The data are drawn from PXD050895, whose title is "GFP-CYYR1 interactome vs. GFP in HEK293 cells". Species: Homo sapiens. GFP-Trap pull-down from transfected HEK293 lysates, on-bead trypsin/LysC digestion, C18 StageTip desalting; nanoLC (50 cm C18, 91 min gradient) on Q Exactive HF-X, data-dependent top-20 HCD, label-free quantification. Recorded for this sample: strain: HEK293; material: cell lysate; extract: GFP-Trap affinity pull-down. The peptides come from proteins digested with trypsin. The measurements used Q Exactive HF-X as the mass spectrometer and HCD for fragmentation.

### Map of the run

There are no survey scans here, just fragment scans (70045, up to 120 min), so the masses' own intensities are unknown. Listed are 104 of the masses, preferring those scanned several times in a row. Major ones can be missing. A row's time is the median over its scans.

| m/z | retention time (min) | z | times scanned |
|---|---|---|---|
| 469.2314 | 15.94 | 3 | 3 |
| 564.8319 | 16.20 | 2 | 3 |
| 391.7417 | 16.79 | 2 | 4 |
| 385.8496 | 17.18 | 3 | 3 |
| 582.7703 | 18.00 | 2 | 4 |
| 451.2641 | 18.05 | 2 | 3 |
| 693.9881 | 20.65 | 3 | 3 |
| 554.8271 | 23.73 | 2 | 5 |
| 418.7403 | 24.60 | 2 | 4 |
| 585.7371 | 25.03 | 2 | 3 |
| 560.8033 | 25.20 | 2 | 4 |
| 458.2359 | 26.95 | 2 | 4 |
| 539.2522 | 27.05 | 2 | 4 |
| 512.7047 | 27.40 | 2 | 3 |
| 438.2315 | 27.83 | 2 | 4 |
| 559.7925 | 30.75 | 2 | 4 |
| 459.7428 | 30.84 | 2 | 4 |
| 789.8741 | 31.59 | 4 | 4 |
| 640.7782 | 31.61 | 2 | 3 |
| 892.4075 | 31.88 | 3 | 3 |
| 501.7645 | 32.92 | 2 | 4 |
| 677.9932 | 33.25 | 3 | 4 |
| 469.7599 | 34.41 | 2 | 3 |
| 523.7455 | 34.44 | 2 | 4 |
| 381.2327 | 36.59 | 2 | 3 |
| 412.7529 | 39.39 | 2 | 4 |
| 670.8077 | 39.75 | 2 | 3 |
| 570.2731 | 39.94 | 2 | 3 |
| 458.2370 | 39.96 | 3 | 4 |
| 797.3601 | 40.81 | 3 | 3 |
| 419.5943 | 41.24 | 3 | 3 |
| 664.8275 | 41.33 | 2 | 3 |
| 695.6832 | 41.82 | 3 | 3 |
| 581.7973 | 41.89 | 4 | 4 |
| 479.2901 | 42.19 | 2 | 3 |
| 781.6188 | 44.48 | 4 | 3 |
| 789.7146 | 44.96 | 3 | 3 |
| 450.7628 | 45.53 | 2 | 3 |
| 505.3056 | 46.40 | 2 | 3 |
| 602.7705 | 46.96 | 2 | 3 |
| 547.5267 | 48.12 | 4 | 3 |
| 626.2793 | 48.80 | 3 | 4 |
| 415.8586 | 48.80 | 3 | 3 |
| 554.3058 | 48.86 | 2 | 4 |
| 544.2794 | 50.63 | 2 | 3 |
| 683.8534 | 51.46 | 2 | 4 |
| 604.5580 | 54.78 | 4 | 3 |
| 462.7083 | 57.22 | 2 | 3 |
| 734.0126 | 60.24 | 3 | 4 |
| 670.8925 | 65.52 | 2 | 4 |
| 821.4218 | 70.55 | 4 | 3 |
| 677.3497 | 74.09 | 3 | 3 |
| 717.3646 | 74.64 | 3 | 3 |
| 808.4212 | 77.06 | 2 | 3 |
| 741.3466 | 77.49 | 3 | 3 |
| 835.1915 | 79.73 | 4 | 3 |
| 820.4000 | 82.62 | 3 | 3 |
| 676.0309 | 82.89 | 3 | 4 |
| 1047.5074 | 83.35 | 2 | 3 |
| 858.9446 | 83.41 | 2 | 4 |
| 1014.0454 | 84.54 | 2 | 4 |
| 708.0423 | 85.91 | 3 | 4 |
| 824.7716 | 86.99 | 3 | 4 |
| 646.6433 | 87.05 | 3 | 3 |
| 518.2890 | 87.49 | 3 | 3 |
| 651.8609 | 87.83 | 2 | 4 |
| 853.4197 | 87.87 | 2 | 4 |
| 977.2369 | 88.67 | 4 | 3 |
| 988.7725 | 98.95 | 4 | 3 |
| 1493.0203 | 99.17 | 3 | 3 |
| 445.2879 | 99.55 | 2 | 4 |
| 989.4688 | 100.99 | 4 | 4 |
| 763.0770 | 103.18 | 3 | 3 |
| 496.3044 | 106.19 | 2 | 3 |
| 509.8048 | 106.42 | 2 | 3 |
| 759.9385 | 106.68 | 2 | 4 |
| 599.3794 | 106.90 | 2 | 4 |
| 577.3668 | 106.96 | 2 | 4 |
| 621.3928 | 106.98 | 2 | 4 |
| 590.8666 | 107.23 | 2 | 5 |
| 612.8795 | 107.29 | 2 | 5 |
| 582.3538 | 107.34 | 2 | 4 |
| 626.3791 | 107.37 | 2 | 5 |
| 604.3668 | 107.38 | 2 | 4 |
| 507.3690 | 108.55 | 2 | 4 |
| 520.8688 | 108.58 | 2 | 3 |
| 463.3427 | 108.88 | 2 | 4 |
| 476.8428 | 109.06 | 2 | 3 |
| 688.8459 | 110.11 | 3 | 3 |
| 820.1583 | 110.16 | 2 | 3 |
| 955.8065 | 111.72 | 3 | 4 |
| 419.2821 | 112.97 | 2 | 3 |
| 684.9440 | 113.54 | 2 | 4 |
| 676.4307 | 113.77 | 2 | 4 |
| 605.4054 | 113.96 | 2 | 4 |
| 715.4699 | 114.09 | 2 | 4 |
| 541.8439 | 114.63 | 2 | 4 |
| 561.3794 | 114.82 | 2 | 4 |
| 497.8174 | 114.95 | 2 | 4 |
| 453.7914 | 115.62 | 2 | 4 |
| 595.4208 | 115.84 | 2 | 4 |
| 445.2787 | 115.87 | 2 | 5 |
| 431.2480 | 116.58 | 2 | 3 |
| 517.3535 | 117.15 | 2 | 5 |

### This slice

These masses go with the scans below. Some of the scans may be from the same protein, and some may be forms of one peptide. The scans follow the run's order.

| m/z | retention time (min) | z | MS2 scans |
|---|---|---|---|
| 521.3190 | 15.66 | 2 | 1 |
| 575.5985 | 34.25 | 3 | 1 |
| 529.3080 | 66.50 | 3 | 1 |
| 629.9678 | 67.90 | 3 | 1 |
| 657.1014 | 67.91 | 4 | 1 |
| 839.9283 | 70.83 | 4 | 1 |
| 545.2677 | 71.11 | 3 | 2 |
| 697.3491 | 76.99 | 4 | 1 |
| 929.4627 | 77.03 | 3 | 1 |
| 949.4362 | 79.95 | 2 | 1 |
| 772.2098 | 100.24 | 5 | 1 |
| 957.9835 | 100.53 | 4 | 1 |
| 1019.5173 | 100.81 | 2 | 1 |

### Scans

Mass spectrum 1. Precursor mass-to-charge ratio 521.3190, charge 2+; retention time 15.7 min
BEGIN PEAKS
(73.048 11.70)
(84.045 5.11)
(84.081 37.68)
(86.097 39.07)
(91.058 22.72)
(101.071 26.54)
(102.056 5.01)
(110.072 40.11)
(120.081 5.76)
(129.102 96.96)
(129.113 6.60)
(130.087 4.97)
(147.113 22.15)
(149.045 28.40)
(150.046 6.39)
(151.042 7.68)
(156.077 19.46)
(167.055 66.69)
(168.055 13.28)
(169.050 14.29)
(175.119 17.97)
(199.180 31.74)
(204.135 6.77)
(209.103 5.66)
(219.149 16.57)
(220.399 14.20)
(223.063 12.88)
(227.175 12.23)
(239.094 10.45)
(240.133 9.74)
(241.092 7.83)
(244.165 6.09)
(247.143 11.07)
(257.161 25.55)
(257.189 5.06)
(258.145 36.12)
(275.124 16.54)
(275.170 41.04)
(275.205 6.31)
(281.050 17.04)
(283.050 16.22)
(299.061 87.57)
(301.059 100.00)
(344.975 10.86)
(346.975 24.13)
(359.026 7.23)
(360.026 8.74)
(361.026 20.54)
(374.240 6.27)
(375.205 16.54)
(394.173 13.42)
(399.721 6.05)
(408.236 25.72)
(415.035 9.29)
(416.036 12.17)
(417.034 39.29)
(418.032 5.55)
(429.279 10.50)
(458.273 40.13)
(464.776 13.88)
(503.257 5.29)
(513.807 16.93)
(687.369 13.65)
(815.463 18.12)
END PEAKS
ID: ILKEEPKGK
Confidence in the match: 99%
Next best: -
Peak assignments:
- 129.102: y1-H2O+
- 86.097: immonium L/I
- 84.081: immonium K-NH3
- 199.180: a2+
- 408.236: y7++
- 147.113: y1+
- 815.463: y7+
- 464.776: y8++
- 687.369: y6+
- 227.175: b2+
- 429.279: y4+
- 204.135: y2+
- 399.721: y7-NH3++
- 84.045: immonium E-H2O
- 102.056: immonium E
- 130.087: y1-NH3+

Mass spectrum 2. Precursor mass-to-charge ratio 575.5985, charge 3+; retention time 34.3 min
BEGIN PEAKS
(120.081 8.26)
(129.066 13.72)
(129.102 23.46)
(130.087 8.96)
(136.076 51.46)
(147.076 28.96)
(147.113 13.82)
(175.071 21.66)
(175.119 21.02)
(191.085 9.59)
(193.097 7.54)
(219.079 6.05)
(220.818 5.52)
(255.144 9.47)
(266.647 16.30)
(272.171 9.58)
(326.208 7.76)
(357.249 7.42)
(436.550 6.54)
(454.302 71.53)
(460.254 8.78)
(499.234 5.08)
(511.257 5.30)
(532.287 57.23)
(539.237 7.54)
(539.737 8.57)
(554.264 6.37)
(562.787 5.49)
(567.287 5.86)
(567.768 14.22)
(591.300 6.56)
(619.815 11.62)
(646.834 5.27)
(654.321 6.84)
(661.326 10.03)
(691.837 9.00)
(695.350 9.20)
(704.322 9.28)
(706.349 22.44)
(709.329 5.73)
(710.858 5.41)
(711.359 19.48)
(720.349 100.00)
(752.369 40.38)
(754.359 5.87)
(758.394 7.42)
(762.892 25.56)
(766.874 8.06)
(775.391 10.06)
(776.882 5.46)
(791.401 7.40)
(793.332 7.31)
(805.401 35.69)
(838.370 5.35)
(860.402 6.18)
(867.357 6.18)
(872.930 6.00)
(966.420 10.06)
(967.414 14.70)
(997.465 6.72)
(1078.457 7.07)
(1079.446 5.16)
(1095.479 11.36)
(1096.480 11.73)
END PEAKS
ID: M[+15.9949]AVSWHHDENLVDR
Confidence in the match: 90%
Next best: -
Peak assignments:
- 175.119: y1+
- 567.768: y9++
- 191.085: a2+
- 704.322: y11++
- 997.465: y8+
- 554.264: p-CH4SO+++
- 860.402: y7+
- 219.079: b2+
- 709.329: b12-H2O++
- 499.234: y8++

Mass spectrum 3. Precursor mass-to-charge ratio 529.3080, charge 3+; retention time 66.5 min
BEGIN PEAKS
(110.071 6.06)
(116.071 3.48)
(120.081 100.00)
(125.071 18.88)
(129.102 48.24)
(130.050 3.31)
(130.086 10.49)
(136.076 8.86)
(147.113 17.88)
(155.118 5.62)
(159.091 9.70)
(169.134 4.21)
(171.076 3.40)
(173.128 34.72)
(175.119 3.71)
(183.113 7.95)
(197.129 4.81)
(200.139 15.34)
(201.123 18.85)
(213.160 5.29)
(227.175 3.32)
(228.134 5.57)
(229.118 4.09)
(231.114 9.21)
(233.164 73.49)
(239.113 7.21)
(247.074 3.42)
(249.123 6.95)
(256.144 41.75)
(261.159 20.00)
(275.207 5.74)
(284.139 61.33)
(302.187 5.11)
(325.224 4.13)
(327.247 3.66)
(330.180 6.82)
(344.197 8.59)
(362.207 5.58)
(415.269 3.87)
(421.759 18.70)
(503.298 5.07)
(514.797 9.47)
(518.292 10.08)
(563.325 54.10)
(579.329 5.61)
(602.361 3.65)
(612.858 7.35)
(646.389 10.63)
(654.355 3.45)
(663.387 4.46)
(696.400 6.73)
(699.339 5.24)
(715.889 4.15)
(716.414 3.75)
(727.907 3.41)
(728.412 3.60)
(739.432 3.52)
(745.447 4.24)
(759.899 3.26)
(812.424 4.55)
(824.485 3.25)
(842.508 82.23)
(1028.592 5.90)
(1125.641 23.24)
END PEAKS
ID: LFTVPWPVKGSNIK
Confidence in the match: 99%
Next best: -
Peak assignments:
- 120.081: immonium F
- 842.508: y8+
- 233.164: a2+
- 284.139: int(PW)
- 563.325: b10++
- 129.102: y1-H2O+
- 256.144: int(PW-CO)
- 173.128: int(TV-CO)
- 1125.641: b10+
- 261.159: b2+
- 201.123: int(TV)
- 421.759: y8++
- 147.113: y1+
- 200.139: int(NI-CO)
- 646.389: y6+
- 130.086: y1-NH3+
- 518.292: y5+
- 159.091: immonium W
- 514.797: y9++
- 231.114: int(FT-H2O)
- 344.197: b3-H2O+
- 183.113: int(TV-H2O)
- 612.858: y11++
- 249.123: int(FT)
- 1028.592: y9+
- 362.207: b3+
- 228.134: int(NI)
- 197.129: int(VP)
- 663.387: y12++
- 169.134: int(VP-CO)
- 325.224: int(PVK)
- 728.412: y13-H2O++ iso1
- 727.907: y13-H2O++

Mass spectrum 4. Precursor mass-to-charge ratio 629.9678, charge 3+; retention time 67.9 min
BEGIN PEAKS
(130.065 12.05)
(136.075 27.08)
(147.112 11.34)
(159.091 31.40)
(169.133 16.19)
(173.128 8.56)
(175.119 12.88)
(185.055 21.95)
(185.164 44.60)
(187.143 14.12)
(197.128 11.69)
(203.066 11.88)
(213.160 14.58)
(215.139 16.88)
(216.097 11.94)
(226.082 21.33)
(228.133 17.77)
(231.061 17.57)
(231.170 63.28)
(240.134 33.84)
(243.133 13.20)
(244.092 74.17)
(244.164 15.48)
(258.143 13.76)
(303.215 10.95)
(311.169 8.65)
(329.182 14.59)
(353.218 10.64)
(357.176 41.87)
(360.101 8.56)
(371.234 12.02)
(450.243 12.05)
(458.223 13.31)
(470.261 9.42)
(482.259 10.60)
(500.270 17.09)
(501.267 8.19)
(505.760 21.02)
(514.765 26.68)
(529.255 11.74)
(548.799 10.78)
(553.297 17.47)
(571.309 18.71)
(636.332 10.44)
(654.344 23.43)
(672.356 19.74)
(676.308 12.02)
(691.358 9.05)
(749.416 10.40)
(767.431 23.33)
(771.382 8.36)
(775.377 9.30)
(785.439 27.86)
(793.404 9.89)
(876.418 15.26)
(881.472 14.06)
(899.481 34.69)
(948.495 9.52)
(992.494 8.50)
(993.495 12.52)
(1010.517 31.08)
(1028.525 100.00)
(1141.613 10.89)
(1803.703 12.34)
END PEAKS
ID: DDEFYQQWQLKYPK
Confidence in the match: 90%
Next best: -
Peak assignments:
- 159.091: immonium W
- 136.075: immonium Y
- 231.061: b2+
- 244.164: y2+
- 203.066: a2+
- 147.112: y1+
- 691.358: y10++
- 360.101: b3+

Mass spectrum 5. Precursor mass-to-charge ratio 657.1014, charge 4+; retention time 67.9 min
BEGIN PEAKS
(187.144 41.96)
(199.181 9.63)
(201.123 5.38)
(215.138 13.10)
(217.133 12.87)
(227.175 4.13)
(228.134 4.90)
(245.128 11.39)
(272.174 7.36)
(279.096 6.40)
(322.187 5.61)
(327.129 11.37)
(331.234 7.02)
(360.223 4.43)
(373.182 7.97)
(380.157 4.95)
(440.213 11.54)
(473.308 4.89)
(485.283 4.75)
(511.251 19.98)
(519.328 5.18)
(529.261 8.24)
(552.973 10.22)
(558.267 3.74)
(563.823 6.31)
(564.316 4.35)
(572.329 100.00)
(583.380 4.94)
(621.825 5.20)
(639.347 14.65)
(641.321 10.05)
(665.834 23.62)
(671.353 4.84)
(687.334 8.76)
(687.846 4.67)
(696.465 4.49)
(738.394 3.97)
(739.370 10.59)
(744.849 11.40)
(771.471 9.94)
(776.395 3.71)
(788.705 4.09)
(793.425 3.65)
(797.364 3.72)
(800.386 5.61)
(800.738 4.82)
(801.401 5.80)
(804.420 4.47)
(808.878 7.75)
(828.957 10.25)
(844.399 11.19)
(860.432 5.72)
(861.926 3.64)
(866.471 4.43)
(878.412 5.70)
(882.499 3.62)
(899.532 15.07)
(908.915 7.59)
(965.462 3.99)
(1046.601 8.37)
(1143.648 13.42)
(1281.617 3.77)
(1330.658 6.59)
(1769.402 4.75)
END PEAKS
ID: IIKEVLLEAQDMAVRDHNVEFR
Confidence in the match: 99%
Next best: -
Peak assignments:
- 744.849: y12++
- 844.399: y14++
- 199.181: a2+
- 687.334: y11++
- 808.878: y13++
- 908.915: y15++
- 801.401: y6+
- 322.187: y2+
- 800.386: y13-NH3++
- 621.825: y10++
- 583.380: b5+
- 696.465: b6+
- 227.175: b2+
- 965.462: y16++
Apparently also in the isolation window: AVPFQNAILNVK (2+), giving y3+ 360.223, y4+ 473.308, y7+ 771.471, y8+ 899.532, y9+ 1046.601, y10+ 1143.648

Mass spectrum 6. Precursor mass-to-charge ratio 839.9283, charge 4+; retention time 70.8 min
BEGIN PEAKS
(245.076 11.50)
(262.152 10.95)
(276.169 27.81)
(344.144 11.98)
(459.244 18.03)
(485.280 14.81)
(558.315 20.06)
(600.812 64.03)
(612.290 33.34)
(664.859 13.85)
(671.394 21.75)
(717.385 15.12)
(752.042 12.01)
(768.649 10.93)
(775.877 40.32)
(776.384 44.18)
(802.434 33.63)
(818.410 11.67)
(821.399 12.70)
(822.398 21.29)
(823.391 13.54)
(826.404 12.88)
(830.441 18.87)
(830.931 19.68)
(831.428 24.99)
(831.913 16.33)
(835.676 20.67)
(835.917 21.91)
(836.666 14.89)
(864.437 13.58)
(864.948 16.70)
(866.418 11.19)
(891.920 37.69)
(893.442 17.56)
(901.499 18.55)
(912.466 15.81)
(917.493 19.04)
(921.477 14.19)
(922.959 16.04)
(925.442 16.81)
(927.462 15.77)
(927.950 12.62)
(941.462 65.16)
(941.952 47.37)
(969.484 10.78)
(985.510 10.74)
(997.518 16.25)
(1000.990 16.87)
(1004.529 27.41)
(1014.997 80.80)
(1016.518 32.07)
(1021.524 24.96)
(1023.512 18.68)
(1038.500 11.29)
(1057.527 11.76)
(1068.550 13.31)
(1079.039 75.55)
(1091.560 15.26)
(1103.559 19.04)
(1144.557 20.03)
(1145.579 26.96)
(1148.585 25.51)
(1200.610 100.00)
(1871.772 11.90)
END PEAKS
ID: ASEPAGGPRREDIVDTMVFKPSDVMLVHFR
Confidence in the match: 99%
Next best: -
Peak assignments:
- 1200.610: y10+
- 1014.997: b19++
- 1079.039: b20++
- 941.462: b18++
- 600.812: y10++
- 776.384: b15++ iso1
- 775.877: b15++
- 891.920: b17++
- 802.434: y6+
- 612.290: b12++
- 1016.518: y8+
- 276.169: int(FK)
- 671.394: y5+
- 835.676: p-NH3++++
- 558.315: y4+
- 1103.559: y9+
- 901.499: y7+
- 459.244: y3+
- 664.859: y11++
- 823.391: b9+
- 826.404: b16++
- 752.042: b21+++
- 245.076: int(ED)

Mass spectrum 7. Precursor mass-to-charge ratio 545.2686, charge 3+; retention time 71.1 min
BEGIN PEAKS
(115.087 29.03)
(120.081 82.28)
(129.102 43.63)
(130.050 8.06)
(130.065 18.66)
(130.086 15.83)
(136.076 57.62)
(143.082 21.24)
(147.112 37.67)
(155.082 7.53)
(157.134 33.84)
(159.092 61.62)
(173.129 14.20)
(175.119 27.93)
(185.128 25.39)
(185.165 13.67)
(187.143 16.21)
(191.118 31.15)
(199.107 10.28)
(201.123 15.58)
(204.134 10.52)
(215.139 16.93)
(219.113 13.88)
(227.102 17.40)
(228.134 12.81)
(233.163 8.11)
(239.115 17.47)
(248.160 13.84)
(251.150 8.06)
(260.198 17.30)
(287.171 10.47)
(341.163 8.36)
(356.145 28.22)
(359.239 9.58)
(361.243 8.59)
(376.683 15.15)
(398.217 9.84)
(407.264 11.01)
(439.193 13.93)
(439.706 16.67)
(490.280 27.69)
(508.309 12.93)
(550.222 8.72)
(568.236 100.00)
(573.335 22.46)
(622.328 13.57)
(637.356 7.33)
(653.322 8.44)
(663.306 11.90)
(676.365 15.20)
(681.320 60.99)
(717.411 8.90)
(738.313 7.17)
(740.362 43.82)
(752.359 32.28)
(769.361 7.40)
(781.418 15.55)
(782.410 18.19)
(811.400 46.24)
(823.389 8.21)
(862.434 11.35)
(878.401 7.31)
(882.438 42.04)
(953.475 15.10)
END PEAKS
ID: HTEAEIAAACETFLK
Confidence in the match: 99%
Next best: -
Peak assignments:
- 568.236: b5+
- 120.081: immonium F
- 681.320: b6+
- 811.400: y7+
- 740.362: y6+
- 129.102: y1-H2O+
- 882.438: y8+
- 147.112: y1+
- 157.134: int(IA-CO)
- 752.359: b7+
- 115.087: int(AA-CO)
- 185.128: int(IA)
- 143.082: int(AA)
- 239.115: b2+
- 260.198: y2+
- 130.086: y1-NH3+
- 376.683: b7++
- 953.475: y9+
- 439.193: b4+
- 508.309: y4+
- 663.306: b6-H2O+
- 407.264: y3+
- 204.134: y3++
- 550.222: b5-H2O+
- 653.322: a6+
- 341.163: b6++
- 823.389: b8+
- 637.356: y5+

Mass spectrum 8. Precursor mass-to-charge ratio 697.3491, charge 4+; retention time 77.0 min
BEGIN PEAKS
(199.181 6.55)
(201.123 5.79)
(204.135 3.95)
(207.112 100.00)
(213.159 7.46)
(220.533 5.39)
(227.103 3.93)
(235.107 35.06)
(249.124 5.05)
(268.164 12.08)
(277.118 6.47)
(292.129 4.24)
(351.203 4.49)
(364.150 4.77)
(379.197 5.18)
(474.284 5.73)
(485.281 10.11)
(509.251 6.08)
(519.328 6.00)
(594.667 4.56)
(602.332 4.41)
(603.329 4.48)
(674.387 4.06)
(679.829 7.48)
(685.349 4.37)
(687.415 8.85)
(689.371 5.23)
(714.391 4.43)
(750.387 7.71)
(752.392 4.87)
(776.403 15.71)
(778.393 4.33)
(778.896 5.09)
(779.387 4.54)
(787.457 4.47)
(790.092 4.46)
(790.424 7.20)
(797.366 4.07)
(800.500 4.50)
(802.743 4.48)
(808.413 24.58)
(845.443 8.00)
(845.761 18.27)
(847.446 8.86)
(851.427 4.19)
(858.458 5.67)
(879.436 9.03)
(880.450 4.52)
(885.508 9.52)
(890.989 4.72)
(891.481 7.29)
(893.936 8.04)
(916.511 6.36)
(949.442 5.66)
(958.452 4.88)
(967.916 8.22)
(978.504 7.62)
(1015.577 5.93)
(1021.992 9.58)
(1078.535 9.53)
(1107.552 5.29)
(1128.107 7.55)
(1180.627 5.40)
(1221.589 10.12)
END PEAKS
ID: SFEPAVLKQGEEIHNEVEFEWLR
Confidence in the match: 99%
Next best: -
Peak assignments:
- 207.112: a2+
- 235.107: b2+
- 808.413: y20+++
- 268.164: int(PAV)
- 1221.589: y9+
- 1021.992: y16++
- 1078.535: y17++
- 879.436: y6+
- 893.936: y14++
- 750.387: y5+
- 978.504: y7+
- 679.829: y10++
- 213.159: int(VL)
- 277.118: int(FE)
- 474.284: y3+
- 949.442: y15-NH3++
- 1107.552: y8+
- 249.124: int(FE-CO)
- 752.392: y18+++
- 364.150: b3+
- 603.329: y4+
- 851.427: y21+++
- 227.103: int(EP)

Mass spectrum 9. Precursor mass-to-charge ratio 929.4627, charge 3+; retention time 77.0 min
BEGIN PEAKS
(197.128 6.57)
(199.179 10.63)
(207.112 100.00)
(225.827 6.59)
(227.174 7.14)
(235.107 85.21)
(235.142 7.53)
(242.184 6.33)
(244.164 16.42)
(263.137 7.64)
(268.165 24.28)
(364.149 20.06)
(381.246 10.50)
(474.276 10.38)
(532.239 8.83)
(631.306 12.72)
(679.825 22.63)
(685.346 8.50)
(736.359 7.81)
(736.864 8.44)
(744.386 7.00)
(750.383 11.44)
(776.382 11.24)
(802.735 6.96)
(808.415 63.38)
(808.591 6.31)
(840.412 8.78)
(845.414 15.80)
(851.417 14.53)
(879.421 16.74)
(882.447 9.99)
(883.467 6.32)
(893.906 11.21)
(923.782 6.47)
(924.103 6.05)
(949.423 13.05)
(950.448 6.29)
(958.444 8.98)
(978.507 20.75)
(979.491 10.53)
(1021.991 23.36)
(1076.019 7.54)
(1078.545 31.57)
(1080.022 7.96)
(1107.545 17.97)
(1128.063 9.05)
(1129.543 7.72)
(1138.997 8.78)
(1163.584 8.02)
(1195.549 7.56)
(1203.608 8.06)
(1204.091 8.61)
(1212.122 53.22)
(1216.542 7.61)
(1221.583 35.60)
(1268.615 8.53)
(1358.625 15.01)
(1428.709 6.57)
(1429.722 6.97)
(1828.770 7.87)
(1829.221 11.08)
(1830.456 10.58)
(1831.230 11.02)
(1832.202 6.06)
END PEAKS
Same neutral mass as scan 8, in a different charge state and at about the same time. The peaks in common include scan 8's y6+, y7+, y8+, y9+, y10++, y16++, y17++ and y20+++.
ID: SFEPAVLKQGEEIHNEVEFEWLR
Confidence in the match: 99%
Next best: -
Peak assignments:
- 207.112: a2+
- 235.107: b2+
- 808.415: y20+++
- 1212.122: y20++
- 1221.583: y9+
- 1078.545: y17++
- 268.165: int(PAV)
- 1021.991: y16++
- 679.825: y10++
- 978.507: y7+
- 364.149: b3+
- 1107.545: y8+
- 879.421: y6+
- 1358.625: y10+
- 949.423: y15-NH3++
- 631.306: b6+
- 750.383: y5+
- 893.906: y14++
- 381.246: int(PAVL)
- 474.276: y3+
- 1128.063: y18++
- 532.239: b5+
- 840.412: b15++
- 736.864: y11++ iso1
- 1203.608: y20-NH3++
- 1163.584: y19++
- 736.359: y11++
- 744.386: b7+
- 1429.722: b13+ iso1
- 1428.709: b13+
- 923.782: p-NH3+++
- 242.184: int(LK)

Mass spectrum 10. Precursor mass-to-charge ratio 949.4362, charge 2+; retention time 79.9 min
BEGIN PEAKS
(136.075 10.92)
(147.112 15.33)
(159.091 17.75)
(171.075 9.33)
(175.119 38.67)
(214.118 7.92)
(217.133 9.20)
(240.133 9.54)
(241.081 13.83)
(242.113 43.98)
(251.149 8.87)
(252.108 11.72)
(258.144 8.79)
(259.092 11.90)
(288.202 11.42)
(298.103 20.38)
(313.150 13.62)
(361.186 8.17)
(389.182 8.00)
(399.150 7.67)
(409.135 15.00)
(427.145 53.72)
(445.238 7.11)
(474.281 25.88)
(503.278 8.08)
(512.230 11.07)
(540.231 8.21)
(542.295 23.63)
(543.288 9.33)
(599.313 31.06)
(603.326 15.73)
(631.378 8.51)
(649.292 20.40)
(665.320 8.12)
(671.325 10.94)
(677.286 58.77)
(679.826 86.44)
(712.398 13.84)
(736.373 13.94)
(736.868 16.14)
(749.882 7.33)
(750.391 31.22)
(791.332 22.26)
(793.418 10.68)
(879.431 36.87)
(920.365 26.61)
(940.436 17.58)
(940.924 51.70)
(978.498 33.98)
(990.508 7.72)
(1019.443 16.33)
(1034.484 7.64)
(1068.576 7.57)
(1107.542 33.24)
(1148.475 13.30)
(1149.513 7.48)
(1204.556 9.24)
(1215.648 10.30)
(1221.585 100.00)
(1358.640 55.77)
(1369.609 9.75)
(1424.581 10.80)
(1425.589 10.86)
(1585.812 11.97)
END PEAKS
Relative to scan 9, the neutral mass is about 888.51 Da lighter. The peaks in common include that scan's y5+, y6+, y7+, y8+, y9+, y10+, y10++ and y11++.
ID: [-17.0265]-QGEEIHNEVEFEWLR
Confidence in the match: 99%
Next best: -
Peak assignments:
- 1221.585: y9+
- 679.826: y10++
- 677.286: b6+
- 1358.640: y10+
- 427.145: b4+
- 940.924: p-NH3++
- 175.119: y1+
- 879.431: y6+
- 978.498: y7+
- 1107.542: y8+
- 750.391: y5+
- 920.365: b8+
- 474.281: y3+
- 791.332: b7+
- 649.292: a6+
- 298.103: b3+
- 159.091: immonium W
- 940.436: p-H2O++
- 1019.443: b9+
- 736.868: y11++ iso1
- 603.326: y4+
- 409.135: b4-H2O+
- 736.373: y11++
- 241.081: int(EE-H2O)
- 1148.475: b10+
- 259.092: int(EE)
- 252.108: int(HN)
- 288.202: y2+
- 512.230: a5+
- 1425.589: b12+ iso1
- 1424.581: b12+
- 1204.556: y9-NH3+
- 251.149: int(IH)
- 540.231: b5+
- 399.150: a4+

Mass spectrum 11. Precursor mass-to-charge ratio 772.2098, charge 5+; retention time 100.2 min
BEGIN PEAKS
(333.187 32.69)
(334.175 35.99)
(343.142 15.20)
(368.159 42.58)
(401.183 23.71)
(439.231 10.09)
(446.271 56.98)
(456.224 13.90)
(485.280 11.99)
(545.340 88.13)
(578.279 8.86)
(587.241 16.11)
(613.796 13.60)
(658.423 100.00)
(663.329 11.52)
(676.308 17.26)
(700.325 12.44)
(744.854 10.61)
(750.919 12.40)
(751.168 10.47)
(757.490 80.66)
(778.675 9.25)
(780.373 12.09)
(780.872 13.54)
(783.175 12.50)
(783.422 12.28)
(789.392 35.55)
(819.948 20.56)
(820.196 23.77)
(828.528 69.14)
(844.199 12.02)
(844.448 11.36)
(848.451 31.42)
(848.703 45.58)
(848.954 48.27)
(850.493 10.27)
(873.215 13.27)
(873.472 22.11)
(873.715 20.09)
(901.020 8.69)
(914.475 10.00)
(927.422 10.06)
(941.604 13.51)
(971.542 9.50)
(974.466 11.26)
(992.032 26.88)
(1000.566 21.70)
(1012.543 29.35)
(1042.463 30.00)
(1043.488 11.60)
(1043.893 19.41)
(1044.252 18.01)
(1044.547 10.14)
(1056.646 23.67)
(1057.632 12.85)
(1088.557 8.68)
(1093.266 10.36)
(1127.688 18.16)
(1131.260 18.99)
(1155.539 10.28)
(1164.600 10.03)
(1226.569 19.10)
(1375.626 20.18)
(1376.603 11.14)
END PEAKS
ID: no reliable match
A peptide near this m/z would explain some peaks: SFVPNMIGGASQADLAVLVISAR (3+), giving y3+ 333.187, b3+ 334.175, y4+ 446.271, y5+ 545.340, y6+ 658.423, b6+ 676.308, y7+ 757.490, b7+ 789.392, y8+ 828.528, y10+ 1056.646, b14+ 1375.626

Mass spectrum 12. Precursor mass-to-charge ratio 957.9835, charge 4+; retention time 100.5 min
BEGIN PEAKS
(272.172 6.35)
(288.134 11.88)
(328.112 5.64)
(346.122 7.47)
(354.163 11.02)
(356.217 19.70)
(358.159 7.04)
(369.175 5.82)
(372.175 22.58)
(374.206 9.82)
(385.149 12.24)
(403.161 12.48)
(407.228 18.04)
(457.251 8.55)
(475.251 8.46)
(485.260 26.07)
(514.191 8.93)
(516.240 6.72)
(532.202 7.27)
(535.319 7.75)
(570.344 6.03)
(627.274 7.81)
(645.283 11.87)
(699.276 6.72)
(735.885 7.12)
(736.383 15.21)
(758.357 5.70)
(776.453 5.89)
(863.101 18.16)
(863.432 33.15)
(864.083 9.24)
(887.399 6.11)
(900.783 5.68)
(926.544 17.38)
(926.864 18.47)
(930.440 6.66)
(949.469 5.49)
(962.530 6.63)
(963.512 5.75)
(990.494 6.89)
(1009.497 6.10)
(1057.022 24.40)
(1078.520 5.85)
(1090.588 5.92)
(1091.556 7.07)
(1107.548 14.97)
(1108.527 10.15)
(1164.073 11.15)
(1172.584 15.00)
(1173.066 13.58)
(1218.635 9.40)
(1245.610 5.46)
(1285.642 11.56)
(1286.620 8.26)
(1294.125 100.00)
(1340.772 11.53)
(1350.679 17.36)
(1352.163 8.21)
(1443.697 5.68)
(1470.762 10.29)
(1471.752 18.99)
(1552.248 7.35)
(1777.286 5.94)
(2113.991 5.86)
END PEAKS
ID: LLEELEDTWLPYLTPKDDEFYQQWQLKYPK
Confidence in the match: 90%
Next best: -
Peak assignments:
- 1294.125: y20++
- 863.432: y20+++ iso1
- 485.260: b4+
- 1057.022: y16++
- 372.175: int(LEE)
- 356.217: b3+
- 863.101: y20+++
- 407.228: y3+
- 1350.679: y21++
- 1107.548: y17++
- 403.161: int(DTW)
- 385.149: int(DTW-H2O)
- 1285.642: y20-NH3++
- 1164.073: y18++
- 354.163: int(LEE-H2O)
- 374.206: int(LPY)
- 1218.635: y9+
- 475.251: int(PYLT)
- 535.319: y4+
- 346.122: int(EDT)
- 532.202: int(EDTW)
- 358.159: int(LED)
- 516.240: int(DTWL)
- 962.530: y7+
- 1090.588: y8+
- 776.453: y6+
- 900.783: y21+++
- 1443.697: y22++
- 328.112: int(EDT-H2O)
- 1245.610: y19++

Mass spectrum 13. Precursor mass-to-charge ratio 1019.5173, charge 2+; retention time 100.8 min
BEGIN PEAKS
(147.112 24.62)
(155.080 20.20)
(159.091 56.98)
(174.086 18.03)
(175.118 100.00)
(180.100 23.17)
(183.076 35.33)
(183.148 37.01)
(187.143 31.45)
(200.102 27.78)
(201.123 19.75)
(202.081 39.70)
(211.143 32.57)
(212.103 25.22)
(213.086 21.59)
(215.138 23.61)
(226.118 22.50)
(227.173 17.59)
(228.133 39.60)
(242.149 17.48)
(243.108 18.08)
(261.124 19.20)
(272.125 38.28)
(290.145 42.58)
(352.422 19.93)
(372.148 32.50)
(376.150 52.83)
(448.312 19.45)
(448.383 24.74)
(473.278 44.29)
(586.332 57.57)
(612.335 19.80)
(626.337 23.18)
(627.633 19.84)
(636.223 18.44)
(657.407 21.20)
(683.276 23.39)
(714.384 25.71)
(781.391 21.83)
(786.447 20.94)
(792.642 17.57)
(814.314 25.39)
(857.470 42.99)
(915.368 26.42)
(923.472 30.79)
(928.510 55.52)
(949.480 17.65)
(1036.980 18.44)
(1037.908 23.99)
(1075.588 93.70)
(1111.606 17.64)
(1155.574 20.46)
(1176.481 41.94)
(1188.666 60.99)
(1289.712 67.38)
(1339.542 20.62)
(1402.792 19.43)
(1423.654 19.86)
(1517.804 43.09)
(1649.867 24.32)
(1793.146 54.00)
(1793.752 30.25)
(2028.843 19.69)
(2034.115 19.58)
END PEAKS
ID: NSSTMDLTLFAAEAIALNR
Confidence in the match: 99%
Next best: -
Peak assignments:
- 175.118: y1+
- 1075.588: y10+
- 1289.712: y12+
- 1188.666: y11+
- 586.332: y11-NH3++
- 928.510: y9+
- 473.278: y4+
- 1517.804: y14+
- 857.470: y8+
- 290.145: int(FAA)
- 202.081: b2+
- 272.125: int(AAE)
- 372.148: b4-H2O+
- 657.407: y6+
- 786.447: y7+
- 1402.792: y13+
- 261.124: a3+
- 636.223: b6+
- 174.086: a2+

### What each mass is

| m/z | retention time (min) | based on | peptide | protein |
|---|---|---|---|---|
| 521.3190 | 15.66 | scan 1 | ILKEEPKGK | ATXN2L |
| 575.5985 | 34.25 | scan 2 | M[+15.9949]AVSWHHDENLVDR | FTO |
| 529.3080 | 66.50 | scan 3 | LFTVPWPVKGSNIK | FTO |
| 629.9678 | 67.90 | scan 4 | DDEFYQQWQLKYPK | FTO |
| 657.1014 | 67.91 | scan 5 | IIKEVLLEAQDMAVRDHNVEFR | MRPL22 |
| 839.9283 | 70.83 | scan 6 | ASEPAGGPRREDIVDTMVFKPSDVMLVHFR | ATXN2L |
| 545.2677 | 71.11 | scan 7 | HTEAEIAAACETFLK | FTO |
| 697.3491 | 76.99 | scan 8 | SFEPAVLKQGEEIHNEVEFEWLR | FTO |
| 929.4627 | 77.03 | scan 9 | SFEPAVLKQGEEIHNEVEFEWLR | FTO |
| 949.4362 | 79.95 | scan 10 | [-17.0265]-QGEEIHNEVEFEWLR | FTO |
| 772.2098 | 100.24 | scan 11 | unassigned | - |
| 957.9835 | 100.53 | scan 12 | LLEELEDTWLPYLTPKDDEFYQQWQLKYPK | FTO |
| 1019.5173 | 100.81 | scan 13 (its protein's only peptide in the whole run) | NSSTMDLTLFAAEAIALNR | MKNK1 (rests on one peptide) |

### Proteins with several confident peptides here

- Scans 1 and 6: 2 peptides of Ataxin-2-like protein (ATXN2L, Q8WWM7). These scans cover residues 167-196 and 571-579 of its 1075 residues.
- Scans 2, 3, 4, 7, 8, 9, 10 and 12: 7 peptides of Alpha-ketoglutarate-dependent dioxygenase FTO (FTO, Q9C0B1). These scans cover residues 19-48, 113-141, 226-239 and 358-380 of its 505 residues.